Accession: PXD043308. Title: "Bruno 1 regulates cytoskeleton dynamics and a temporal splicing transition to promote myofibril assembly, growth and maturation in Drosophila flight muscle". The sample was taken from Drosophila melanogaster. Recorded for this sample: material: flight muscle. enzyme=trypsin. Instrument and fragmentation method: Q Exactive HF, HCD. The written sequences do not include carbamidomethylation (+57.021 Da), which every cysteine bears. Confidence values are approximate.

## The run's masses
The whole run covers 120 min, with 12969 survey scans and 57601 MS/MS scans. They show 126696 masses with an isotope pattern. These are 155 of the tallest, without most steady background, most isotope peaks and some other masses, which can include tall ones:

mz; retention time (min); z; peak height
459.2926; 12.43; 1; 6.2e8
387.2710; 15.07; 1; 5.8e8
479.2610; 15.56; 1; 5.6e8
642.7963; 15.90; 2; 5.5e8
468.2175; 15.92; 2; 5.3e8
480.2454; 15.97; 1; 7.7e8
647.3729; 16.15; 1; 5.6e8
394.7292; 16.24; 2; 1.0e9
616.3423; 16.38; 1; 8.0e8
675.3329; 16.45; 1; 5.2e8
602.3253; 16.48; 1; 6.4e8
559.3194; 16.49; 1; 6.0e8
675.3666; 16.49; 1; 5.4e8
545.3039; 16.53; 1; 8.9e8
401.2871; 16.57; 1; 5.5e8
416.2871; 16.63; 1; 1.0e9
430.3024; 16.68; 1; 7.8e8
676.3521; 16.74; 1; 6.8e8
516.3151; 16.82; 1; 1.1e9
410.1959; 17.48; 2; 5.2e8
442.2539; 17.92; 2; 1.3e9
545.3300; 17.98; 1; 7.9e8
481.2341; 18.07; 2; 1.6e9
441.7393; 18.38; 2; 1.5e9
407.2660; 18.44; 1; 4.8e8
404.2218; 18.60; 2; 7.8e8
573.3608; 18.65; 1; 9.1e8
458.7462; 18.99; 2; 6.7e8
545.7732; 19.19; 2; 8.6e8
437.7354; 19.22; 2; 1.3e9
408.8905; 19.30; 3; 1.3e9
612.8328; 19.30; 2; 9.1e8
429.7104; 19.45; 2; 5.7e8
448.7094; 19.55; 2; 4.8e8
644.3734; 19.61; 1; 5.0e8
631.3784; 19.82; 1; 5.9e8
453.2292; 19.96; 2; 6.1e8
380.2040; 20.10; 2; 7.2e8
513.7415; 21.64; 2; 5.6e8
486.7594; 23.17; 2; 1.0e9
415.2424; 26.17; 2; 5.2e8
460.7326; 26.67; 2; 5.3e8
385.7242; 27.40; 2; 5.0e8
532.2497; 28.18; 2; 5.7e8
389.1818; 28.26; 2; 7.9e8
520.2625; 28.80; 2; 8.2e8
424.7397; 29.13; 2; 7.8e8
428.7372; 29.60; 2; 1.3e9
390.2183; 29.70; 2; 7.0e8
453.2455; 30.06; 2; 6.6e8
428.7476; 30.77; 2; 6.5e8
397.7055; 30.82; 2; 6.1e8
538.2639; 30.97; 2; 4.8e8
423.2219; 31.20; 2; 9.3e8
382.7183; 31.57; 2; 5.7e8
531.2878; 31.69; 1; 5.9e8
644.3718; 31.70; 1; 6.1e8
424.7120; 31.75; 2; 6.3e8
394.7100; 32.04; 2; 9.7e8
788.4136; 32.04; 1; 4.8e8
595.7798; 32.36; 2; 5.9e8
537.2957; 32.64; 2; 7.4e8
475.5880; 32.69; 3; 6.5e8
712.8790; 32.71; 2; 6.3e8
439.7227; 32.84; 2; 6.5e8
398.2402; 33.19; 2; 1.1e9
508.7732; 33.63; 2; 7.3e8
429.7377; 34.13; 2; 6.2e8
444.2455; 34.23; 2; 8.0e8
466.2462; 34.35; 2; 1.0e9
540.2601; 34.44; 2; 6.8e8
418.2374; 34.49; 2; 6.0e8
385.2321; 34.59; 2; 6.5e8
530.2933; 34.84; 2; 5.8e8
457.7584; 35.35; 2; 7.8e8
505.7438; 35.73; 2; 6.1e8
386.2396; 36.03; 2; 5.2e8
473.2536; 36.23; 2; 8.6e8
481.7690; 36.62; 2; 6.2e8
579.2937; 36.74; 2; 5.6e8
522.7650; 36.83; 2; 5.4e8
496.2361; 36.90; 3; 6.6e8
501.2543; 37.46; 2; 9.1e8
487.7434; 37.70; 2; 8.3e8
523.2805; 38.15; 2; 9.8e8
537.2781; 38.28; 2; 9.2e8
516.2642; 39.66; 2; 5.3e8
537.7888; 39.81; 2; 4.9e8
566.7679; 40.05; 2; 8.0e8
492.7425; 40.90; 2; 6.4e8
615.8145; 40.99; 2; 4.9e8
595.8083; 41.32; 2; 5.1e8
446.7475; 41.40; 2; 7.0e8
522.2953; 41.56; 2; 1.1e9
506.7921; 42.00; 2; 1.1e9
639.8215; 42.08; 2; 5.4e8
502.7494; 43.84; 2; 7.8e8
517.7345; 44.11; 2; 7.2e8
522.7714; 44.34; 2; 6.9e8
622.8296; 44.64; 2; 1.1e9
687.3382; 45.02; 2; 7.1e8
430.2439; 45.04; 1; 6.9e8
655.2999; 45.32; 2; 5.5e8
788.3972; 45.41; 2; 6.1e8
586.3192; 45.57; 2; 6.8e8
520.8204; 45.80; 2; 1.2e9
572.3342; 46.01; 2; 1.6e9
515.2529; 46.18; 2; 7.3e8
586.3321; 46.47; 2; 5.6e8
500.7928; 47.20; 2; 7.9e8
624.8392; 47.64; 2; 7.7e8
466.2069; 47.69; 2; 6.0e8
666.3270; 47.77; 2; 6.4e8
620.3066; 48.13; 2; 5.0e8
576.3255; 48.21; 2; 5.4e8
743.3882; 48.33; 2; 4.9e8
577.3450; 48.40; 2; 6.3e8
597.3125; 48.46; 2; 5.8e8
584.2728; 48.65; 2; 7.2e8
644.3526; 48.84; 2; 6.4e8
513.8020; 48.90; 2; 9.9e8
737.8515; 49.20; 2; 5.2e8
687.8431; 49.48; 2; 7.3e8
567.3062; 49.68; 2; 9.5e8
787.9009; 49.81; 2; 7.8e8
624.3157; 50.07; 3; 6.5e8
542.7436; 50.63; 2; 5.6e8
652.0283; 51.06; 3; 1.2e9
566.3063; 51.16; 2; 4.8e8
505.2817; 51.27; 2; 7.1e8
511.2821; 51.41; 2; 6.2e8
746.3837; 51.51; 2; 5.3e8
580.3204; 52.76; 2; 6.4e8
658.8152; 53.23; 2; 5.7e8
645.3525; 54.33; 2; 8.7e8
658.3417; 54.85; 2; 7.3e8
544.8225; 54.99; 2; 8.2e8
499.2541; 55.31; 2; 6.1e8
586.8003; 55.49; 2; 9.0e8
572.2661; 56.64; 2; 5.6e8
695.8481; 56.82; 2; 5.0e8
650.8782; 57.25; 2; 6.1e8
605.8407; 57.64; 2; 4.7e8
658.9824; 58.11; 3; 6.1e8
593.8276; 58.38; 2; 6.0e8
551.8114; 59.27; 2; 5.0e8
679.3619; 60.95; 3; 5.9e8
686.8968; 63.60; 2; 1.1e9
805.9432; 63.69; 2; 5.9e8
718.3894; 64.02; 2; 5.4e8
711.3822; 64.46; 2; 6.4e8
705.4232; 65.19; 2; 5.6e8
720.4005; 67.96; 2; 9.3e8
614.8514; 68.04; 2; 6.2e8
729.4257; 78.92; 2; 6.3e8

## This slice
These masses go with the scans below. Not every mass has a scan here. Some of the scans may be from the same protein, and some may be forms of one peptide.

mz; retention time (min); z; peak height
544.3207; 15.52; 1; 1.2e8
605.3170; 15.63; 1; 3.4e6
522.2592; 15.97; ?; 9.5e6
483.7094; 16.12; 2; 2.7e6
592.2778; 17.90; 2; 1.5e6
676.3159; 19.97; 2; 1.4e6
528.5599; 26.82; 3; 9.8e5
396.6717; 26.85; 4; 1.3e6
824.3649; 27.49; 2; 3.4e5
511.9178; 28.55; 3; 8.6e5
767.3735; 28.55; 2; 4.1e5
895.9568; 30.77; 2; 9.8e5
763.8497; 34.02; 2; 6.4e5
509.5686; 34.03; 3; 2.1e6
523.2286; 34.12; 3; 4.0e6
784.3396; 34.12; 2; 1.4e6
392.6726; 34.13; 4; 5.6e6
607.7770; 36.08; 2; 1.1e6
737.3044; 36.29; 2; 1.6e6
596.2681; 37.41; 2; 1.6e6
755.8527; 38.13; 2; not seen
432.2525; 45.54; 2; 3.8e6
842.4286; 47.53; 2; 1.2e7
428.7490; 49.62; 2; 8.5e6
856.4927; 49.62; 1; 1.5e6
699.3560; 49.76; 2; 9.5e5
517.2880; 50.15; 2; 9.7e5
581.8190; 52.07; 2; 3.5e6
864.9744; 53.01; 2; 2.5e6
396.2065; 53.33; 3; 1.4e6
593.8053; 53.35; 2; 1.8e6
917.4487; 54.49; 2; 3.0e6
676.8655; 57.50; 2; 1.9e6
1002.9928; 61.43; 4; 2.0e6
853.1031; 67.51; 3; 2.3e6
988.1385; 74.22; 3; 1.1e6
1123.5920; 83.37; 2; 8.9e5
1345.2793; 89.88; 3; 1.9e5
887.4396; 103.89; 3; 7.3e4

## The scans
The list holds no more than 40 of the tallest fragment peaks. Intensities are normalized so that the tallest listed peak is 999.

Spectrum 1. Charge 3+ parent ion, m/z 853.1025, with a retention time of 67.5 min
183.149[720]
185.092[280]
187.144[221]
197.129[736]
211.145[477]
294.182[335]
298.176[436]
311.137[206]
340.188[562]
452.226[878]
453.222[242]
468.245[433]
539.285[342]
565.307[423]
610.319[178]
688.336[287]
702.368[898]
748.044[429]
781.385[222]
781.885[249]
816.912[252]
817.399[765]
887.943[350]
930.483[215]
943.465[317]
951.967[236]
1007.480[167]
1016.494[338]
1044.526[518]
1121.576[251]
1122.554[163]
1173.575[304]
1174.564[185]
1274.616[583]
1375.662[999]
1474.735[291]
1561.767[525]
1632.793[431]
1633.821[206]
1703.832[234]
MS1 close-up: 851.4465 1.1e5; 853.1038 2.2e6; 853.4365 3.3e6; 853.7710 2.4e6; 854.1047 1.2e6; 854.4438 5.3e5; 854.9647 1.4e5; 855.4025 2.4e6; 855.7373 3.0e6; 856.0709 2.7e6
Assignments: none made
Peptide matches: unassigned

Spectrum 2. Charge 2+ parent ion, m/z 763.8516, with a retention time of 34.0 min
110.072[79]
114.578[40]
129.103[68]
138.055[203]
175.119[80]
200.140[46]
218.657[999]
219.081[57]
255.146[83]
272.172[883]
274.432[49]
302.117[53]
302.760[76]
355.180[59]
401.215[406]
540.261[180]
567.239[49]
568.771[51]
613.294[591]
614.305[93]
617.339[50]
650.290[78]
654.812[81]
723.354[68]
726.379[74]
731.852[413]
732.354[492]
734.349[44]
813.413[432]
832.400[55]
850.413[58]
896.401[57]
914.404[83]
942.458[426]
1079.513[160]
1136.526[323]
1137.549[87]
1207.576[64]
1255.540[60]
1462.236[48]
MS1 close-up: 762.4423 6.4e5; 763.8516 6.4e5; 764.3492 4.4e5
Assignments:
ion	m/z
H immonium	110.072
y1	175.119
b2	219.081
y2-NH3	255.146
y2	272.172
b3-H2O	302.117
y3	401.215
y9 2+	540.261
b6-H2O	567.239
y10 2+	568.771
y5	613.294
b7-CH4SO	650.290
y12 2+	654.812
y6	726.379
prec-CH4SO 2+	731.852
prec-CH4SO 2+ 13C	732.354
y7	813.413
b9-H2O	896.401
b9	914.404
y8	942.458
y9	1079.513
y10	1136.526
y11	1207.576
b12	1255.540
Peptide matches:
* AM[Oxidation]TAGHESLPDEPR: 99%
Source protein: Titin (sls, Q9I7U4)

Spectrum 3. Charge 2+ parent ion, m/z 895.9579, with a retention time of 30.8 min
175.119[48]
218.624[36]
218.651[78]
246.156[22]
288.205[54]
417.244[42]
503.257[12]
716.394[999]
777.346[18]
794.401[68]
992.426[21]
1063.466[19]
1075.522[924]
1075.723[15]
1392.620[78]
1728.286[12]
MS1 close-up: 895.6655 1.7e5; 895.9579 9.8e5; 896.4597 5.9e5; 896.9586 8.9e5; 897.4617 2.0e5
Assignments: none made
Peptide matches: no reliable match

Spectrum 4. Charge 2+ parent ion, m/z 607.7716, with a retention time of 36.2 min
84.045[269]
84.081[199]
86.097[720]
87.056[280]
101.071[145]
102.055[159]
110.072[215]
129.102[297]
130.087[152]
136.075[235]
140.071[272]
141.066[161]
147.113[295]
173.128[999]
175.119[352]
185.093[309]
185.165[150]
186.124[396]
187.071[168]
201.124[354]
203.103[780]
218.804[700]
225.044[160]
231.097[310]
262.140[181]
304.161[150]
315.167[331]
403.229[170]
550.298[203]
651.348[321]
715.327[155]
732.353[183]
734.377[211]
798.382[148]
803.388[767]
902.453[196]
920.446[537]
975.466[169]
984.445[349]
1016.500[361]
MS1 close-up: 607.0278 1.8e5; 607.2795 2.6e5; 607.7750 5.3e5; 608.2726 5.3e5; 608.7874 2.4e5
Assignments:
ion	m/z
E-H2O immonium	84.045
E immonium	102.055
y1	175.119
a2	203.103
b2	231.097
y2	304.161
y3	403.229
y4	550.298
y5	651.348
y6	798.382
y8-CH4SO	920.446
y8	984.445
Peptide matches:
* TEGEM[Oxidation]TFVER: 99%
Source protein: SAXO downstream of blistered (Sdb, A1Z9M5)

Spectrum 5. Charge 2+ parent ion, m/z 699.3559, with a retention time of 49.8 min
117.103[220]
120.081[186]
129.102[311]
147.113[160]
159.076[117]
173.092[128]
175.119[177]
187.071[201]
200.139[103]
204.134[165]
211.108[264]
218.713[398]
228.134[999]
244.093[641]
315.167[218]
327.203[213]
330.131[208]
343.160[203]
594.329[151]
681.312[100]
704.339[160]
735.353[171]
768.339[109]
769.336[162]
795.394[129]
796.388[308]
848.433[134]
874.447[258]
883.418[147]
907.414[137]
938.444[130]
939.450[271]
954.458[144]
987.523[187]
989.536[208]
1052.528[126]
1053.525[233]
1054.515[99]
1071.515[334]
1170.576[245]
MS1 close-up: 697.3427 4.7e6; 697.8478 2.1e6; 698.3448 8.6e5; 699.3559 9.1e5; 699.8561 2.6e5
Assignments:
ion	m/z
F immonium	120.081
y1-H2O	129.102
y1	147.113
a2	200.139
y2	204.134
b2-NH3	211.108
b2	228.134
b3	327.203
y6	594.329
y8	796.388
y9-NH3	907.414
y10	1071.515
y11	1170.576
Peptide matches:
* VQVFQSDGSFVGK: 99%
Source protein: Thin, isoform C (tn, B7YZK8)

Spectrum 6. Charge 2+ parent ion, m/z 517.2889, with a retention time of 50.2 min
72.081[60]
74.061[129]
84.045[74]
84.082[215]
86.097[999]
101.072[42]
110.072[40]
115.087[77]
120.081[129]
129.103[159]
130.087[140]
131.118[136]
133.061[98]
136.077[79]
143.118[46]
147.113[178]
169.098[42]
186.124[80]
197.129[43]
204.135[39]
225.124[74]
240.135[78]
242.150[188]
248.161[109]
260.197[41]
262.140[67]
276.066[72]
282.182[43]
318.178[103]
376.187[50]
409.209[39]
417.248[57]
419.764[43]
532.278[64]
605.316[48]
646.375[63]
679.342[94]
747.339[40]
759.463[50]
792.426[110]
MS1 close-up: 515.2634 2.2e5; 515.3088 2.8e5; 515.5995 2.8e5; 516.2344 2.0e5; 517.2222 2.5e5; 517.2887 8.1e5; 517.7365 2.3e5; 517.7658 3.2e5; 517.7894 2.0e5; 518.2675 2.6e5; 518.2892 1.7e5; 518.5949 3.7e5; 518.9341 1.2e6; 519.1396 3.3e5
Assignments:
ion	m/z
V immonium	72.081
Q-NH3 immonium	84.045
K-NH3 immonium	84.082
L/I immonium	86.097
Q immonium	101.072
F immonium	120.081
y1-H2O	129.103
y1-NH3	130.087
y1	147.113
y2-H2O	186.124
y2	204.135
b2-NH3	225.124
b2	242.150
y3	318.178
int. IFD	376.187
y4	417.248
y5	532.278
y6	679.342
y7	792.426
Peptide matches:
* IQIFDVNGK: 99%
Source protein: Thin, isoform C (tn, B7YZK8)

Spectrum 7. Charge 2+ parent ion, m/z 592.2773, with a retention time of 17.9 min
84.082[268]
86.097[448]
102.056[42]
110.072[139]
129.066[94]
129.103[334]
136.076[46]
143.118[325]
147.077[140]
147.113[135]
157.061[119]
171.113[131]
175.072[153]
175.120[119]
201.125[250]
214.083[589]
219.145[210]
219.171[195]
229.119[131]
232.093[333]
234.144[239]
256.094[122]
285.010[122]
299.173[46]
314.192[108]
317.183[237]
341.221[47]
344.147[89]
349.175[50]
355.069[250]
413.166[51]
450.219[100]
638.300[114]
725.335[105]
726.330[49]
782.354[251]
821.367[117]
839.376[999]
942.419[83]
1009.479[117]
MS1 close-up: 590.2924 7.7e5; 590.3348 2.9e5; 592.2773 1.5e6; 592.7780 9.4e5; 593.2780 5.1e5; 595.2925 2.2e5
Assignments:
ion	m/z
K-NH3 immonium	84.082
L/I immonium	86.097
y1-H2O	129.103
int. GL-CO	143.118
a2	147.077
y1	147.113
b2-H2O	157.061
int. GL	171.113
b2	175.072
b3-H2O	214.083
b3	232.093
y2	234.144
y3	349.175
y4	450.219
y6	638.300
y7	725.335
y8	782.354
y9-H2O	821.367
y9	839.376
y11	1009.479
Peptide matches:
* SSGLGGSSTTDSK: 99%
Source protein: Thin, isoform C (tn, B7YZK8)

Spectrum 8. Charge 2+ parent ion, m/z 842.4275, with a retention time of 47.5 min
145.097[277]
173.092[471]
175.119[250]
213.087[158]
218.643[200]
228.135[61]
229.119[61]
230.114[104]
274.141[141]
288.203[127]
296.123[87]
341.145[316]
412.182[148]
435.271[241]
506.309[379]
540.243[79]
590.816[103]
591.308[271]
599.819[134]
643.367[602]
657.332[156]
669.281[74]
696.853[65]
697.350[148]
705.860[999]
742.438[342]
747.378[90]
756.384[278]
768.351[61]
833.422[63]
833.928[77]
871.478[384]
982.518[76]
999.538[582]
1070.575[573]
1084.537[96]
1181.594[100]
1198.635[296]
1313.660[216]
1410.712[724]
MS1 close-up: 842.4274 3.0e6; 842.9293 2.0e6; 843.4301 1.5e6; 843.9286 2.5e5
Assignments: none made
Peptide matches: no reliable match

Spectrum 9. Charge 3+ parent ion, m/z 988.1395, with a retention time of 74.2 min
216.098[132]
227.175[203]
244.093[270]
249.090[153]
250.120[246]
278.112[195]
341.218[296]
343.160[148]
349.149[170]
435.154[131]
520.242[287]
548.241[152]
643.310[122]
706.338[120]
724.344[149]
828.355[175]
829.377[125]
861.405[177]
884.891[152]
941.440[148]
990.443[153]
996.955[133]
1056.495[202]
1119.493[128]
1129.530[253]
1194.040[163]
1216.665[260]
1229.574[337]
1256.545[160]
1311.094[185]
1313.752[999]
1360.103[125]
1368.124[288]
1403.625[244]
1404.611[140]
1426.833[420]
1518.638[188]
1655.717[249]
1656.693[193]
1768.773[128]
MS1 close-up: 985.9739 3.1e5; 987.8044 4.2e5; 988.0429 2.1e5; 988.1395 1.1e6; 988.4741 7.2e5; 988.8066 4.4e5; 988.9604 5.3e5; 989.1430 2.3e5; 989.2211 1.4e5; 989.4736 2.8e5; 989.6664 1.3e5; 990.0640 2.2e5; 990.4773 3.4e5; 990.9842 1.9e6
Assignments:
ion	m/z
b2	227.175
int. NY-CO	250.120
int. NY	278.112
b3	341.218
int. NYA	349.149
y6-H2O	706.338
y6	724.344
y13 2+	828.355
y7	861.405
y14 2+	884.891
y15 2+	941.440
y8	990.443
y16-NH3 2+	996.955
y9	1119.493
y18 2+	1129.530
y19 2+	1194.040
y20 2+	1229.574
y10	1256.545
y21 2+	1311.094
y22 2+	1368.124
y11	1403.625
y12	1518.638
y13	1655.717
y14	1768.773
Peptide matches:
* LINYAEFTQLLHDFHEEHAMEAFR via the M+1 peak: 99%
Source protein: Electrogenic aspartate/glutamate antiporter Aralar, mitochondrial (Aralar, Q9VA73)

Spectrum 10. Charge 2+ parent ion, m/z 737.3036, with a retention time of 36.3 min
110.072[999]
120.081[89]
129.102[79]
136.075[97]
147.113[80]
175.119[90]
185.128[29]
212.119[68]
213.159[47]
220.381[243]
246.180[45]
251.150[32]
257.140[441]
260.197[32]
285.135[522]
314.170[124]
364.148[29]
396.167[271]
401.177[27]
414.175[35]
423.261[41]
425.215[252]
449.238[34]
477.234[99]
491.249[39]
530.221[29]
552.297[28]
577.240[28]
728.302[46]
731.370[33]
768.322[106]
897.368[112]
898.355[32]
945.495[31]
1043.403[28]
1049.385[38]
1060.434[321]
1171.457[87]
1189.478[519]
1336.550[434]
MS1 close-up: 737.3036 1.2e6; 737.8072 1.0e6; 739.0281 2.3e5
Assignments:
ion	m/z
H immonium	110.072
F immonium	120.081
Y immonium	136.075
y1	175.119
a2	257.140
b2	285.135
b3-H2O	396.167
b3	414.175
y3	425.215
b4	577.240
prec-H2O 2+	728.302
y6	768.322
y7	897.368
y8-NH3	1043.403
y8	1060.434
y9-H2O	1171.457
y9	1189.478
y10	1336.550
Peptide matches:
* HFEYENNDYSR: 99%
Source protein: Thin, isoform C (tn, B7YZK8)

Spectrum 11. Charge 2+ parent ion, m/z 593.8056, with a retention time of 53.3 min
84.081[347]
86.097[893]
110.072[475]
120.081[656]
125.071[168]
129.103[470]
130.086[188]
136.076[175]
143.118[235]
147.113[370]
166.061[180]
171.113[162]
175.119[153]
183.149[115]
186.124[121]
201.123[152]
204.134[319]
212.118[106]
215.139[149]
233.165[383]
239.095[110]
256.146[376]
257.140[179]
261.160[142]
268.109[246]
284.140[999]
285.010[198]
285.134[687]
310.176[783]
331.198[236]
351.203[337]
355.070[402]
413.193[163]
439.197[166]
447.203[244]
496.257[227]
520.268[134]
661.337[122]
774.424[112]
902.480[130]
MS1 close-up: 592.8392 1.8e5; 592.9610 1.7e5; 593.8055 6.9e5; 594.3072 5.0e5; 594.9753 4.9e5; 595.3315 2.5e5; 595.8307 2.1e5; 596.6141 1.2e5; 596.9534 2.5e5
Assignments:
ion	m/z
K-NH3 immonium	84.081
L/I immonium	86.097
H immonium	110.072
F immonium	120.081
y1-H2O	129.103
y1-NH3	130.086
Y immonium	136.076
y1	147.113
y2-H2O	186.124
y2	204.134
int. FI-CO	233.165
a2	257.140
int. FI	261.160
b2	285.134
y3	351.203
b3	413.193
int. QYF	439.197
y8 2+	520.268
y6	774.424
y7	902.480
Peptide matches:
* FHQYFIFGK: 99%
Source protein: Synaptic plasticity regulator PANTS (Dmel\CG15908, Q4QPU3)

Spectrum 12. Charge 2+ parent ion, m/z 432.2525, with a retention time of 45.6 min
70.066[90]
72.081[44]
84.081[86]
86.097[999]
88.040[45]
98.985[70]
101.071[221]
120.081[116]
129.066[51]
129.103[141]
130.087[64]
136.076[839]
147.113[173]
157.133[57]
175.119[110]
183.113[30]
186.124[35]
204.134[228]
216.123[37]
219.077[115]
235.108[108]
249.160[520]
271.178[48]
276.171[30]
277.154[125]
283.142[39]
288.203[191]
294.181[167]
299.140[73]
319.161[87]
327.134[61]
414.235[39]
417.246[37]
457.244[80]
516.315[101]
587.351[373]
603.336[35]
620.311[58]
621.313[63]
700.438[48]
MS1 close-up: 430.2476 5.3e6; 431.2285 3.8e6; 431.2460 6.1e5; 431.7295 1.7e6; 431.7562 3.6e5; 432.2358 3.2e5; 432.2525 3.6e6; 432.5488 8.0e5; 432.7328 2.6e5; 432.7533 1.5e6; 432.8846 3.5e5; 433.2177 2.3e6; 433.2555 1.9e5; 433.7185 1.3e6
Assignments:
ion	m/z
V immonium	72.081
L/I immonium	86.097
Y immonium	136.076
y1	175.119
a2	249.160
y2-NH3	271.178
b2	277.154
y2	288.203
y5 2+	294.181
y3	417.246
y4	516.315
y5	587.351
y6	700.438
Peptide matches:
* YLAVELR: 99%
Source protein: Thin, isoform C (tn, B7YZK8)

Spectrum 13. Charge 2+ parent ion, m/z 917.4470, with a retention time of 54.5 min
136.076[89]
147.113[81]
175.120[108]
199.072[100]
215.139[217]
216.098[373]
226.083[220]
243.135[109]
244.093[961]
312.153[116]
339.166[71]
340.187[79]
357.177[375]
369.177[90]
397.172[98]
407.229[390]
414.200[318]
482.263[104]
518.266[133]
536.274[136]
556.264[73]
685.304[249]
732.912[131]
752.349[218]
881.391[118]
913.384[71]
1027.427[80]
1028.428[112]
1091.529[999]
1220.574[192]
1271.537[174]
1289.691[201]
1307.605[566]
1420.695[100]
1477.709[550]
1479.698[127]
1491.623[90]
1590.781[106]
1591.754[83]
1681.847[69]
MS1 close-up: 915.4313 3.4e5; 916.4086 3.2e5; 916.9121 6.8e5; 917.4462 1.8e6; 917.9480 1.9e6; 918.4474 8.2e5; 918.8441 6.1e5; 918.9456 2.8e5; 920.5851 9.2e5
Assignments:
ion	m/z
Y immonium	136.076
y1	147.113
int. EI-CO	215.139
a2	216.098
b2-H2O	226.083
int. EI	243.135
b2	244.093
b3-H2O	339.166
int. EPL	340.187
b3	357.177
b4-NH3	397.172
y3	407.229
b4	414.200
y4-H2O	518.266
y4	536.274
int. PLESE	556.264
int. PLESEE	685.304
y6	752.349
y7	881.391
y9	1091.529
y10	1220.574
y11	1307.605
y12	1420.695
y13	1477.709
y14	1590.781
Peptide matches:
* NEIGLSEPLESEEPYK: 99%
Source protein: Titin (sls, Q9I7U4)

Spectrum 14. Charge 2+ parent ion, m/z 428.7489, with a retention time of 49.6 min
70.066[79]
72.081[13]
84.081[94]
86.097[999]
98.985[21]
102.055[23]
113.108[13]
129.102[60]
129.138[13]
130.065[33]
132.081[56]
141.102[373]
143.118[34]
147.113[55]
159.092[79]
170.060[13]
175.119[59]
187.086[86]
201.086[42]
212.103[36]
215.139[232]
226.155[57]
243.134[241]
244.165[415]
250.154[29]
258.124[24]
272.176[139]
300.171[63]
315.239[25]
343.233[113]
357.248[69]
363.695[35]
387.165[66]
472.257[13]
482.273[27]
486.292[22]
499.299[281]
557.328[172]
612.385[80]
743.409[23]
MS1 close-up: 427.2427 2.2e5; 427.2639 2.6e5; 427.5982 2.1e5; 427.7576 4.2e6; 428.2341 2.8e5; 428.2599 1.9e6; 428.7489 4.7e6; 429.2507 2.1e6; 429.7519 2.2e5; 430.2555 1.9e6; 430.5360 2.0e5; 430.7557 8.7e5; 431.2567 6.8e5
Assignments:
ion	m/z
P immonium	70.066
K-NH3 immonium	84.081
L/I immonium	86.097
E immonium	102.055
y1-H2O	129.102
y1	147.113
W immonium	159.092
int. AE	201.086
int. EL-CO	215.139
y2-H2O	226.155
int. EL	243.134
y2	244.165
int. WA	258.124
a2	272.176
b2	300.171
y3	357.248
y6-NH3 2+	363.695
int. WAE	387.165
y4	486.292
y5	557.328
y6	743.409
Peptide matches:
* LWAELPK: 99%
Source protein: Titin (sls, Q9I7U4)

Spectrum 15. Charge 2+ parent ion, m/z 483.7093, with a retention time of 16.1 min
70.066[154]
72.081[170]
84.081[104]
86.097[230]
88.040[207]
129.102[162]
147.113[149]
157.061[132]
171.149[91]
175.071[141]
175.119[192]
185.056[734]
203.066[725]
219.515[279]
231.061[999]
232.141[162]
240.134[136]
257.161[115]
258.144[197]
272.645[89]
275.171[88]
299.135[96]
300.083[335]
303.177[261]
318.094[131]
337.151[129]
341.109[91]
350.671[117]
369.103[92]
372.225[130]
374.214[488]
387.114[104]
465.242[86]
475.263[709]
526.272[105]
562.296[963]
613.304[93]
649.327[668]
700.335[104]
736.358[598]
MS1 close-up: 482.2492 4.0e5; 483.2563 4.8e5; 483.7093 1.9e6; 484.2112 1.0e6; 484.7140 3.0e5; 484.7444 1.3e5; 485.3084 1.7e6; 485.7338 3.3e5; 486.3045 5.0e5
Assignments:
ion	m/z
a1	88.040
int. SS-H2O	157.061
int. SS	175.071
y1	175.119
a2	203.066
b2	231.061
y2	232.141
y6-H2O 2+	272.645
b3-H2O	300.083
y3	303.177
b3	318.094
y4	374.214
b4-H2O	387.114
y5	475.263
y6	562.296
y7	649.327
y8	736.358
Peptide matches:
* DDSSSTAAGR: 99%
Source protein: Thin, isoform C (tn, B7YZK8)

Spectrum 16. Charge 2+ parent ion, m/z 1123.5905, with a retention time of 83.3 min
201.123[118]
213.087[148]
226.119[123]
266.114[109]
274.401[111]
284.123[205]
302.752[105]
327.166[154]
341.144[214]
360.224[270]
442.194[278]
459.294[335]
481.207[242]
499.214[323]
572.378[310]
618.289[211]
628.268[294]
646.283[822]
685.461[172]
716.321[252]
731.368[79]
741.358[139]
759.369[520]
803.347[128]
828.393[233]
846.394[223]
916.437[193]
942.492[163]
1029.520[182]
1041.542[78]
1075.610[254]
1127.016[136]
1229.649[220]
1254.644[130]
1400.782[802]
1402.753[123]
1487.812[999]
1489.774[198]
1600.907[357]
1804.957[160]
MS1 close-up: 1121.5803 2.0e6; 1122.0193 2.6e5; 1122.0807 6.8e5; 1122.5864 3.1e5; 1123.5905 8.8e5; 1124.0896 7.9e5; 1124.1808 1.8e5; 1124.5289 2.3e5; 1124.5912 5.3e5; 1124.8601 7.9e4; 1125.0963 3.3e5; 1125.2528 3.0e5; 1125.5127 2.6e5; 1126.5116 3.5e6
Assignments:
ion	m/z
int. IS	201.123
b2	213.087
int. PAG	226.119
b3-H2O	266.114
b3	284.123
int. PAGT	327.166
b4	341.144
y3	360.224
b5	442.194
y4	459.294
b6-H2O	481.207
b6	499.214
y5	572.378
a7	618.289
b7-H2O	628.268
b7	646.283
y6	685.461
int. PLDFQD	716.321
a8	731.368
b8-H2O	741.358
b8	759.369
b9-H2O	828.393
b9	846.394
y9	1075.610
y12	1400.782
y13	1487.812
y14	1600.907
Peptide matches:
* DPAGTGFISPLDFQDIIVNVK: 99%
Source protein: Electrogenic aspartate/glutamate antiporter Aralar, mitochondrial (Aralar, Q9VA73)

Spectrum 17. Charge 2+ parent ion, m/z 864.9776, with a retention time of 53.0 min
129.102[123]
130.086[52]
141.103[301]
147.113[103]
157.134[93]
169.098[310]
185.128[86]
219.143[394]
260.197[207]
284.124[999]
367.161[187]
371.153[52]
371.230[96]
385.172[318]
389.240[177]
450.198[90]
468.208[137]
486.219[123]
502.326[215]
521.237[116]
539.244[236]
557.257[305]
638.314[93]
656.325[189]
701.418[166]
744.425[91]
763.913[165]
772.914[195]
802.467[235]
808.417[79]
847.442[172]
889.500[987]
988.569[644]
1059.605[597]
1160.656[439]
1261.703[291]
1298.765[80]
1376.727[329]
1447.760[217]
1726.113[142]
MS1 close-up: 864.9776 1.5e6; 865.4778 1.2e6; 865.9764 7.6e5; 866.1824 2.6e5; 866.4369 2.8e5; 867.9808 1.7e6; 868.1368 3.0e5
Assignments:
ion	m/z
y1-H2O	129.102
y1-NH3	130.086
int. AP-CO	141.103
y1	147.113
a2	157.134
int. AP	169.098
b2	185.128
y2	260.197
int. PAD	284.124
y3-H2O	371.230
int. PADT	385.172
y3	389.240
int. PADTT	486.219
y4	502.326
int. PADTTA	557.257
y6	701.418
y15-H2O 2+	763.913
y15 2+	772.914
y7	802.467
y8	889.500
y9	988.569
y10	1059.605
y11	1160.656
y12	1261.703
y13	1376.727
y14	1447.760
Peptide matches:
* LAPADTTAVSTAQIELK: 99%
Source protein: SH3 domain-binding glutamic acid-rich protein homolog (Sh3beta, Q9NFP5)

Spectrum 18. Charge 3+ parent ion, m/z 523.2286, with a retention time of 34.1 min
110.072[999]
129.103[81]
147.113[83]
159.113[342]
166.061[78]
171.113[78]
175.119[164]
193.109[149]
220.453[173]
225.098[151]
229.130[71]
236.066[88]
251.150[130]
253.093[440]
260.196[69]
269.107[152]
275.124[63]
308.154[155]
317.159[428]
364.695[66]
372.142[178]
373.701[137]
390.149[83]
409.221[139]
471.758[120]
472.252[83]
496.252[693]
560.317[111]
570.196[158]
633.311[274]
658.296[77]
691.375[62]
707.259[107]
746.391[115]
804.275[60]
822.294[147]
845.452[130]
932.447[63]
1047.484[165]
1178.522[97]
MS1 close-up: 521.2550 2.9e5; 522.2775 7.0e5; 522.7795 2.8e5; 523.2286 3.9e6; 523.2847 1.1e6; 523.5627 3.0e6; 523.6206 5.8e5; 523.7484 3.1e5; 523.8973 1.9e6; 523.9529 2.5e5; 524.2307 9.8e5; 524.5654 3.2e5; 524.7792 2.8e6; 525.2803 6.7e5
Assignments:
ion	m/z
H immonium	110.072
y1	175.119
a2	225.098
y2-NH3	229.130
int. IH	251.150
b2	253.093
int. HM	269.107
int. HH	275.124
y5-H2O 2+	308.154
y5 2+	317.159
y6-H2O 2+	364.695
b3-H2O	372.142
y6 2+	373.701
b3	390.149
y3	409.221
y4	496.252
y5	633.311
y11 2+	658.296
b6	707.259
y6	746.391
b7-H2O	804.275
b7	822.294
y8	932.447
y9	1047.484
y10	1178.522
Peptide matches:
* DHHMDADIHSYAR: 99%
Source protein: Titin (sls, Q9I7U4)

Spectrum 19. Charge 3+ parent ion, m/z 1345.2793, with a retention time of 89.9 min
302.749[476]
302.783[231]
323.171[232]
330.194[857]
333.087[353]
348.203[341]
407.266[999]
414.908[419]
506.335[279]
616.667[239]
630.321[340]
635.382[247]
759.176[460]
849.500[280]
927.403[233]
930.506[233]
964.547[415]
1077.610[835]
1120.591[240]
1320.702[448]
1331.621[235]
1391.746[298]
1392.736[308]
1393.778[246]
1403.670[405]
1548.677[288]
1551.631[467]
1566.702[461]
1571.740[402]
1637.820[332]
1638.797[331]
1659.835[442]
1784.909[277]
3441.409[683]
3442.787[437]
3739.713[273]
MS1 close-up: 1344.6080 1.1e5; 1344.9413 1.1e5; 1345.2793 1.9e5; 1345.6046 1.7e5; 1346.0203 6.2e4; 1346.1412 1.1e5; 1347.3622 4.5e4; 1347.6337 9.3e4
Assignments:
ion	m/z
int. PPQ	323.171
b3-H2O	330.194
int. CGD	333.087
b3	348.203
y3	407.266
y4	506.335
y5	635.382
y7	849.500
b8	930.506
y8	964.547
y9	1077.610
y11	1320.702
y12	1391.746
b12	1403.670
y26 2+	1551.631
b13	1566.702
y14	1637.820
y15	1784.909
Peptide matches:
* HPLPPQLFNDDEYCGDYDAFDMANEIDTLEVFLK via the M+2 peak: 90%
Source protein: SH3 domain-binding glutamic acid-rich protein homolog (Sh3beta, Q9NFP5)

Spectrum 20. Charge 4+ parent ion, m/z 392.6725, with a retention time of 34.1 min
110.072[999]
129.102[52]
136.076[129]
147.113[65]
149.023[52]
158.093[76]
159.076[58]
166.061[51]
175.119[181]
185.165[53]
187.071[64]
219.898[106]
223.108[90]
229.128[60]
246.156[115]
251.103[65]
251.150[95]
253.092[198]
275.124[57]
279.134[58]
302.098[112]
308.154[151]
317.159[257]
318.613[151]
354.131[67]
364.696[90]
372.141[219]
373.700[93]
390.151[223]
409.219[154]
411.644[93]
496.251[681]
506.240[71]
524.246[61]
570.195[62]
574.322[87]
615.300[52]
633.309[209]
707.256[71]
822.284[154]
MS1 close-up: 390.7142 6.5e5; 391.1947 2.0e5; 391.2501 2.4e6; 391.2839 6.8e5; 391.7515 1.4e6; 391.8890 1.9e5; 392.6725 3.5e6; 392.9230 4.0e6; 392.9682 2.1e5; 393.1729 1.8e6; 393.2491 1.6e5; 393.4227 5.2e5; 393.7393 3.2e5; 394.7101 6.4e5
The same neutral mass as scan 18, in a different charge state and at about the same time. The peaks in common include that scan's b6, b7, y1, y3, y4, y5, y5 2+ and y6 2+.
Assignments:
ion	m/z
H immonium	110.072
Y immonium	136.076
y1-NH3	158.093
int. DA-CO	159.076
y1	175.119
int. DA	187.071
int. SY-CO	223.108
y2-NH3	229.128
y2	246.156
int. SY	251.103
int. IH	251.150
b2	253.092
int. HH	275.124
int. DAD	302.098
y5-H2O 2+	308.154
y5 2+	317.159
b5 2+	318.613
b6 2+	354.131
y6-H2O 2+	364.696
b3-H2O	372.141
y6 2+	373.700
b3	390.151
y3	409.219
b7 2+	411.644
y4	496.251
y9 2+	524.246
y5-H2O	615.300
y5	633.309
b6	707.256
b7	822.284
Peptide matches:
* DHHMDADIHSYAR: 99%
Source protein: Titin (sls, Q9I7U4)

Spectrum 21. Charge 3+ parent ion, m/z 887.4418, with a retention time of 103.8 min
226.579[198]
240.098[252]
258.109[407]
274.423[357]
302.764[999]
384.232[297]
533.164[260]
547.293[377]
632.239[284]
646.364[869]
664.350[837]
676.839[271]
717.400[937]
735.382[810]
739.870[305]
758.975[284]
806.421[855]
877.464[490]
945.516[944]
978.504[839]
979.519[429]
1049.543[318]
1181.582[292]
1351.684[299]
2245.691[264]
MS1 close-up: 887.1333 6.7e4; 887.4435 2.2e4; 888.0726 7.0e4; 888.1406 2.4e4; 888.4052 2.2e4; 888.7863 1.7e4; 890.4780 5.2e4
Assignments: none made
Peptide matches: no reliable match

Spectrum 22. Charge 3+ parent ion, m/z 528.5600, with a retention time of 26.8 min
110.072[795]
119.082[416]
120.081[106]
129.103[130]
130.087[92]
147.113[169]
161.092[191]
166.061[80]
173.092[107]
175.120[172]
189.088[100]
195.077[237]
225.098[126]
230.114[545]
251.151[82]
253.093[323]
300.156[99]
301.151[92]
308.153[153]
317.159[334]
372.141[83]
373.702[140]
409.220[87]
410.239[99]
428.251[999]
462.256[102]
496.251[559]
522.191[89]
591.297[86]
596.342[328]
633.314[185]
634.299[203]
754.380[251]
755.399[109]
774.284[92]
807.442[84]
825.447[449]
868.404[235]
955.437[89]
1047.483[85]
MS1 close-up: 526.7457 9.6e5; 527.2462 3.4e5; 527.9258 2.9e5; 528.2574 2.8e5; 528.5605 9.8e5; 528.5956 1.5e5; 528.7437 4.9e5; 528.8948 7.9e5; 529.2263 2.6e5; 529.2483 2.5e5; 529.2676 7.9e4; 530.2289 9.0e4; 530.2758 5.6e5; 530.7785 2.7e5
Against scan 18, the neutral mass is about 15.99 Da heavier. Recurring here: scan 18's b2, y1, y3, y4, y5, y5 2+, y6 2+ and y9.
Assignments:
ion	m/z
H immonium	110.072
y1	175.120
a2	225.098
b2	253.093
int. ADI	300.156
y5-H2O 2+	308.153
y5 2+	317.159
b3-H2O	372.141
y6 2+	373.702
y3	409.220
y4	496.251
y5	633.314
b7-CH4SO	774.284
y9	1047.483
Peptide matches:
* DHHM[Oxidation]DADIHSYAR: 99%
Source protein: Titin (sls, Q9I7U4)
Likely co-fragmented peptide: TSNYEDTVK/2 at m/z 528.74, with y1 147.113, b2 189.088, y4 462.256, y5 591.297, y7 868.404, y8 955.437

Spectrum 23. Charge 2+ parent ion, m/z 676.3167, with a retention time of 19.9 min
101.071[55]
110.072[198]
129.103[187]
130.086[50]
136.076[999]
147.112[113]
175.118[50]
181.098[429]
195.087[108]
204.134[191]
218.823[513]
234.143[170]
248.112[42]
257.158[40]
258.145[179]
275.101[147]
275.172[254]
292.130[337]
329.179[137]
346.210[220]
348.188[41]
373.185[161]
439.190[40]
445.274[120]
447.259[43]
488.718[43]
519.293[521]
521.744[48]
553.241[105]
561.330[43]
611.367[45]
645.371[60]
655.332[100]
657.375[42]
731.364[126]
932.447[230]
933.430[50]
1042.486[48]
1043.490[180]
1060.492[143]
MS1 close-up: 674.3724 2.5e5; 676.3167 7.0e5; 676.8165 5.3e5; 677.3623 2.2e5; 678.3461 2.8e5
Assignments:
ion	m/z
Q immonium	101.071
y1-H2O	129.103
y1-NH3	130.086
Y immonium	136.076
y1	147.112
y2	204.134
y3-NH3	258.145
b2-NH3	275.101
y3	275.172
b2	292.130
y4-NH3	329.179
y4	346.210
y5	445.274
y11-H2O 2+	521.744
y8	731.364
y10	932.447
y11-H2O	1042.486
y11-NH3	1043.490
y11	1060.492
Peptide matches:
* YQQSNGNDVAAGK: 99%
Source protein: Synaptic plasticity regulator PANTS (Dmel\CG15908, Q4QPU3)

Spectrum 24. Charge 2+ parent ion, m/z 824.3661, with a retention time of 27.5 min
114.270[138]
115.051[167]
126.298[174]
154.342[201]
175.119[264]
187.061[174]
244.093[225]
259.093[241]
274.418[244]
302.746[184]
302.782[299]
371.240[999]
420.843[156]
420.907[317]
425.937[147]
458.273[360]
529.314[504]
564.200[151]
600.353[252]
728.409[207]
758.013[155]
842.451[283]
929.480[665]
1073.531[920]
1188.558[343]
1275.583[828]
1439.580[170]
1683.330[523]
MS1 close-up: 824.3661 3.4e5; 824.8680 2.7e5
Assignments:
ion	m/z
b2	115.051
y1	175.119
b3	244.093
int. EE	259.093
y3	371.240
y4	458.273
y5	529.314
y6	600.353
y7	728.409
y8	842.451
y9	929.480
y11	1073.531
y12	1188.558
y13	1275.583
Peptide matches:
* GGEESDGSSNQAASPVR: 99%
Source protein: Thin, isoform C (tn, B7YZK8)

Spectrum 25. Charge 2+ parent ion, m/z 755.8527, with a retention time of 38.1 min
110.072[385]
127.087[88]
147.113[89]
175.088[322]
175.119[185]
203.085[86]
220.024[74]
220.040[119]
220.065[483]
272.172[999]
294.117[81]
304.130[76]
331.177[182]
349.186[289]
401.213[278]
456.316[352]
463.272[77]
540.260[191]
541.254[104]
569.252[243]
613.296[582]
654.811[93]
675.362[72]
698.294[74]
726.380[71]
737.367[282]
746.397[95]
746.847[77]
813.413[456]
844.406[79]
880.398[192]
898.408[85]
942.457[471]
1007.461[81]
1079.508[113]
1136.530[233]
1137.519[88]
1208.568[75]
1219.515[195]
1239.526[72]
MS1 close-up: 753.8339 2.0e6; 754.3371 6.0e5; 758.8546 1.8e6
Compared with scan 2, the neutral mass is about 16.00 Da lighter. The peaks in common include scan 2's y5, y6, y7, y8, y9, y9 2+, y10 and y12 2+. Moved by the same mass: that scan's b2 to 203.085, b9 to 898.408, b12 to 1239.526.
Assignments:
ion	m/z
H immonium	110.072
a2	175.088
y1	175.119
b2	203.085
y2	272.172
b3	304.130
y3	401.213
y9 2+	540.260
a6	541.254
b6	569.252
y5	613.296
y12 2+	654.811
b7	698.294
y6	726.380
prec-H2O 2+	746.847
y7	813.413
b9-H2O	880.398
b9	898.408
y8	942.457
y9	1079.508
y10	1136.530
b12	1239.526
Peptide matches:
* AMTAGHESLPDEPR: 99%
Source protein: Titin (sls, Q9I7U4)

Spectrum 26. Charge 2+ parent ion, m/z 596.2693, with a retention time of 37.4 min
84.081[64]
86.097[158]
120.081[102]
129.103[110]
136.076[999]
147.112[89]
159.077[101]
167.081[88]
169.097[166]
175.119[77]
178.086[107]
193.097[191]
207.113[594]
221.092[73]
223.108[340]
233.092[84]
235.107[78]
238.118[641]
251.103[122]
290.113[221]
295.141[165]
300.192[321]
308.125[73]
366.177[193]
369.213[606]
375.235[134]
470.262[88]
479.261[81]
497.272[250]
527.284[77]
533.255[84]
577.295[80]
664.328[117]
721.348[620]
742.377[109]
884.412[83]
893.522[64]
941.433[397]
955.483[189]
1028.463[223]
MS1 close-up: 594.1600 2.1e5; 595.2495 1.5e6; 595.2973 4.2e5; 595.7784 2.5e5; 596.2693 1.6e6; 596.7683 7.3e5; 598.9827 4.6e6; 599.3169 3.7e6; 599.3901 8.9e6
Assignments:
ion	m/z
L/I immonium	86.097
Y immonium	136.076
y1	175.119
int. GY-CO	193.097
int. GY	221.092
a2	223.108
b2-H2O	233.092
b2	251.103
b3-H2O	290.113
b3	308.125
y3	375.235
y5	577.295
y6	664.328
y7	721.348
y8	884.412
y9	941.433
y10	1028.463
Peptide matches:
* YSGYGSSDLSR: 99%
Source protein: Thin, isoform C (tn, B7YZK8)
Likely co-fragmented peptide: SFGGVTNGPPEK/2 at m/z 595.30, with y1 147.112, b2 235.107, y4 470.262, y5 527.284, y7 742.377, y10 955.483

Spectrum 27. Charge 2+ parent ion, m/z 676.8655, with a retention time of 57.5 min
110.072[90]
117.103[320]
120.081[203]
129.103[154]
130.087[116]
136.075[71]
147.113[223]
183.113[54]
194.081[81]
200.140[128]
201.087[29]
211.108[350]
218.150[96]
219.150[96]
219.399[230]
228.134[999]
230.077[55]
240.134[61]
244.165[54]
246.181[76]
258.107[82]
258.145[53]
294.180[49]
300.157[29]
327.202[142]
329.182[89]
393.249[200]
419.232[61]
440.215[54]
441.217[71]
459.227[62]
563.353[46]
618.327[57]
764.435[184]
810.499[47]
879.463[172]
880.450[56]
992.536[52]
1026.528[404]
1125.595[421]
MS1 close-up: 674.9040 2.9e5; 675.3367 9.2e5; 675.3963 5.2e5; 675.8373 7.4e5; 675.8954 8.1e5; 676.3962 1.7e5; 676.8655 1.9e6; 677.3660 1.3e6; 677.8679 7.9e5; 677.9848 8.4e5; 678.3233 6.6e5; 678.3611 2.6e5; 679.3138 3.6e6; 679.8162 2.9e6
Assignments:
ion	m/z
F immonium	120.081
y1-H2O	129.103
y1-NH3	130.087
y1	147.113
a2	200.140
b2-NH3	211.108
b2	228.134
y2	246.181
b3	327.202
y3	393.249
y5	563.353
y11-H2O 2+	618.327
y7	764.435
y8	879.463
y9	1026.528
y10	1125.595
Peptide matches:
* VQVFDSNGIFVK: 99%
Source protein: Thin, isoform C (tn, B7YZK8)

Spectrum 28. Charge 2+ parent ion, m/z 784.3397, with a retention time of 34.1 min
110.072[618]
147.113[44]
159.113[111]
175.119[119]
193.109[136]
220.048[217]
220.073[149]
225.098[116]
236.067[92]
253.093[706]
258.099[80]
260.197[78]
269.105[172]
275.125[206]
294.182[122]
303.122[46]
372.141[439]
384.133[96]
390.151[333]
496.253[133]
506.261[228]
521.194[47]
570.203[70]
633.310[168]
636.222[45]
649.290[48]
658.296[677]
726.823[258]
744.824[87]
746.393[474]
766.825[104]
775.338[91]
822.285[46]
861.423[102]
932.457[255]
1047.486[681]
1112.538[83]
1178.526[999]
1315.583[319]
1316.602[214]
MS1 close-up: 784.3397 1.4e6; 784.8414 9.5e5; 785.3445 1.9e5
Same neutral mass as scan 18, in a different charge state and at about the same time. Recurring here: that scan's y1, y4, y5, y6, y8, y9, y10 and y11 2+.
Assignments:
ion	m/z
H immonium	110.072
y1	175.119
a2	225.098
b2	253.093
int. HM	269.105
int. HH	275.125
b3-H2O	372.141
int. HMD	384.133
b3	390.151
y4	496.253
b4	521.194
y5	633.310
b5	636.222
y11-H2O 2+	649.290
y11 2+	658.296
y12 2+	726.823
y6	746.393
prec-H2O 2+	775.338
b7	822.285
y7	861.423
y8	932.457
y9	1047.486
y10	1178.526
y11	1315.583
Peptide matches:
* DHHMDADIHSYAR: 99%
Source protein: Titin (sls, Q9I7U4)

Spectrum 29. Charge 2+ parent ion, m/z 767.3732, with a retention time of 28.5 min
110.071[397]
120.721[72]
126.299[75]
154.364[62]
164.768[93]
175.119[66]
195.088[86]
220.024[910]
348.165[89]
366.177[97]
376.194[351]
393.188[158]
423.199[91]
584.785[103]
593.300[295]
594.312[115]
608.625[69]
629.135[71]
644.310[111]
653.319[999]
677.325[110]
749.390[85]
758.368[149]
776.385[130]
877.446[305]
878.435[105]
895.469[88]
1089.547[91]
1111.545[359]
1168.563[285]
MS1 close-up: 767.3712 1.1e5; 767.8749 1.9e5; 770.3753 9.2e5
Assignments:
ion	m/z
H immonium	110.071
y1	175.119
int. HG	195.088
b3-H2O	348.165
b3	366.177
y3	376.194
int. GPHT	393.188
b4	423.199
y11 2+	584.785
y12-H2O 2+	644.310
y12 2+	653.319
y6	677.325
b7	758.368
y7	776.385
y8	877.446
y10	1111.545
y11	1168.563
Peptide matches:
* LDHGPHTVSVDSNR: 99%
Source protein: Stromal interaction molecule homolog (Stim, P83094)

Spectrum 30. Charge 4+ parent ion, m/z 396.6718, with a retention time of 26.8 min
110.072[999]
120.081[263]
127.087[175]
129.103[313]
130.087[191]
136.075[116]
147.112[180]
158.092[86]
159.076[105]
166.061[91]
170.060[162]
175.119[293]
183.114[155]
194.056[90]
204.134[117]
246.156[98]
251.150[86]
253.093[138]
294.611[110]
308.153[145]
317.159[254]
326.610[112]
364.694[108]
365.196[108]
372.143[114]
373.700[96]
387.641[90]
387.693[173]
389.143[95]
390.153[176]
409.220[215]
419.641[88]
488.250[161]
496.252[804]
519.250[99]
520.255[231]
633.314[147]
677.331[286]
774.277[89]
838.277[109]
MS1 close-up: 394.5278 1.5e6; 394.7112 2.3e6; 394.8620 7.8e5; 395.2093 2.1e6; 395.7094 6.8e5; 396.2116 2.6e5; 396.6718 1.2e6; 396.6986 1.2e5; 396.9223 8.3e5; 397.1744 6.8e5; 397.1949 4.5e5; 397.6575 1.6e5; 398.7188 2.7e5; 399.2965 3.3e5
Same neutral mass as scan 22, in a different charge state and at about the same time. The peaks in common include scan 22's b2, y1, y3, y4, y5, y5 2+ and y6 2+.
Assignments:
ion	m/z
H immonium	110.072
Y immonium	136.075
y1-NH3	158.092
y1	175.119
y2	246.156
int. IH	251.150
b2	253.093
y5-H2O 2+	308.153
y5 2+	317.159
b5 2+	326.610
y6-H2O 2+	364.694
b3-H2O	372.143
y6 2+	373.700
b3	390.153
y3	409.220
b7 2+	419.641
y4	496.252
y5	633.314
b7-CH4SO	774.277
b7	838.277
Peptide matches:
* DHHM[Oxidation]DADIHSYAR: 99%
Source protein: Titin (sls, Q9I7U4)

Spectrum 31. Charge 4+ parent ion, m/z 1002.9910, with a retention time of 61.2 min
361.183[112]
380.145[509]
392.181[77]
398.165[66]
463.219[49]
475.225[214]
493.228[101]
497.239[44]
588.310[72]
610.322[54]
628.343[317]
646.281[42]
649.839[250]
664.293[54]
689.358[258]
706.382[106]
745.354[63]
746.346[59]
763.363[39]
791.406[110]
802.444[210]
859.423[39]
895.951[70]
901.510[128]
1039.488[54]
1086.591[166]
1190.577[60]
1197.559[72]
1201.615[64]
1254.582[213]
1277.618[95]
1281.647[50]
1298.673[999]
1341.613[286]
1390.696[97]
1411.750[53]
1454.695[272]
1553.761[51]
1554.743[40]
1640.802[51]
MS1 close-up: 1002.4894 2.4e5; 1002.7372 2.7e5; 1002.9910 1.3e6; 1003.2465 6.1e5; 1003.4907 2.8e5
Assignments: none made
Peptide matches: unidentified

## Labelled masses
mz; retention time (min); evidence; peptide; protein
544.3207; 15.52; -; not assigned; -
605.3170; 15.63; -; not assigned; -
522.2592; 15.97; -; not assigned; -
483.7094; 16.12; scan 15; DDSSSTAAGR; Thin, isoform C (B7YZK8)
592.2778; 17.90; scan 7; SSGLGGSSTTDSK; Thin, isoform C (B7YZK8)
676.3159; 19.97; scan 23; YQQSNGNDVAAGK; Synaptic plasticity regulator PANTS (Q4QPU3)
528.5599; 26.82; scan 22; DHHM[Oxidation]DADIHSYAR; sls
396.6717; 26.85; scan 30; DHHM[Oxidation]DADIHSYAR; sls
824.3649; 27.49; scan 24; GGEESDGSSNQAASPVR; Thin, isoform C (B7YZK8)
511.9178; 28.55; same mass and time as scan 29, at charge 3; LDHGPHTVSVDSNR; Stim
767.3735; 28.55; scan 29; LDHGPHTVSVDSNR; Stim
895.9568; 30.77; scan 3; not assigned; -
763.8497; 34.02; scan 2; AM[Oxidation]TAGHESLPDEPR; sls
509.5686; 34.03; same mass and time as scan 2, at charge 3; AM[Oxidation]TAGHESLPDEPR; sls
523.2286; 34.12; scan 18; DHHMDADIHSYAR; sls
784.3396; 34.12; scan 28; DHHMDADIHSYAR; sls
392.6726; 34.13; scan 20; DHHMDADIHSYAR; sls
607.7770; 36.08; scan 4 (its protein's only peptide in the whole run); TEGEM[Oxidation]TFVER; Sdb (rests on one peptide)
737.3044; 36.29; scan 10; HFEYENNDYSR; Thin, isoform C (B7YZK8)
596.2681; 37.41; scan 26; YSGYGSSDLSR; Thin, isoform C (B7YZK8)
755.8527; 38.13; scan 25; AMTAGHESLPDEPR; sls
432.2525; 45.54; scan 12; YLAVELR; Thin, isoform C (B7YZK8)
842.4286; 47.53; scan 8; not assigned; -
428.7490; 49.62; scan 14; LWAELPK; sls
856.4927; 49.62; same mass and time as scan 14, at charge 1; LWAELPK; sls
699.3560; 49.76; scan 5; VQVFQSDGSFVGK; Thin, isoform C (B7YZK8)
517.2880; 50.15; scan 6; IQIFDVNGK; Thin, isoform C (B7YZK8)
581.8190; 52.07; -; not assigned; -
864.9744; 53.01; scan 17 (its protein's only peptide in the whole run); LAPADTTAVSTAQIELK; Sh3beta (rests on one peptide)
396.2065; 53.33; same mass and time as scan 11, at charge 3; FHQYFIFGK; Synaptic plasticity regulator PANTS (Q4QPU3)
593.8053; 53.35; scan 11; FHQYFIFGK; Synaptic plasticity regulator PANTS (Q4QPU3)
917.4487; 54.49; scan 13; NEIGLSEPLESEEPYK; sls
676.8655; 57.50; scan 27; VQVFDSNGIFVK; Thin, isoform C (B7YZK8)
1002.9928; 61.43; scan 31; not assigned; -
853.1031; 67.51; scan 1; not assigned; -
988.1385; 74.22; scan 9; LINYAEFTQLLHDFHEEHAMEAFR via the M+1 peak; Aralar
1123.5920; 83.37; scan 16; DPAGTGFISPLDFQDIIVNVK; Aralar
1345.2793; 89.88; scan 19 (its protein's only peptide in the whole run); HPLPPQLFNDDEYCGDYDAFDMANEIDTLEVFLK via the M+2 peak; Sh3beta (rests on one peptide)
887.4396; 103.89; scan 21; not assigned; -

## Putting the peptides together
- Scans 2, 13, 14, 18, 20, 22, 25, 28 and 30: 4 peptides of Titin (sls, Q9I7U4). These scans cover residues 18059-18088, 18102-18114 and 18127-18133 of its 18141 residues.
- Scans 5, 6, 7, 10, 12, 15, 24, 26 and 27: 9 peptides of Thin, isoform C (tn, B7YZK8). These scans cover residues 196-202, 256-266, 544-560, 911-920, 1061-1071, 1096-1108, 1279-1290, 1373-1385 and 1420-1428 of its 1517 residues.
- Scans 9 and 16: 2 peptides of Electrogenic aspartate/glutamate antiporter Aralar, mitochondrial (Aralar, Q9VA73). These scans cover residues 163-186 and 189-209 of its 695 residues.
- Scans 11 and 23: 2 peptides of Synaptic plasticity regulator PANTS (Dmel\CG15908, Q4QPU3). These scans cover residues 45-53 and 70-82 of its 156 residues.
- Scans 17 and 19: 2 peptides of SH3 domain-binding glutamic acid-rich protein homolog (Sh3beta, Q9NFP5). These scans cover residues 69-119 of its 158 residues.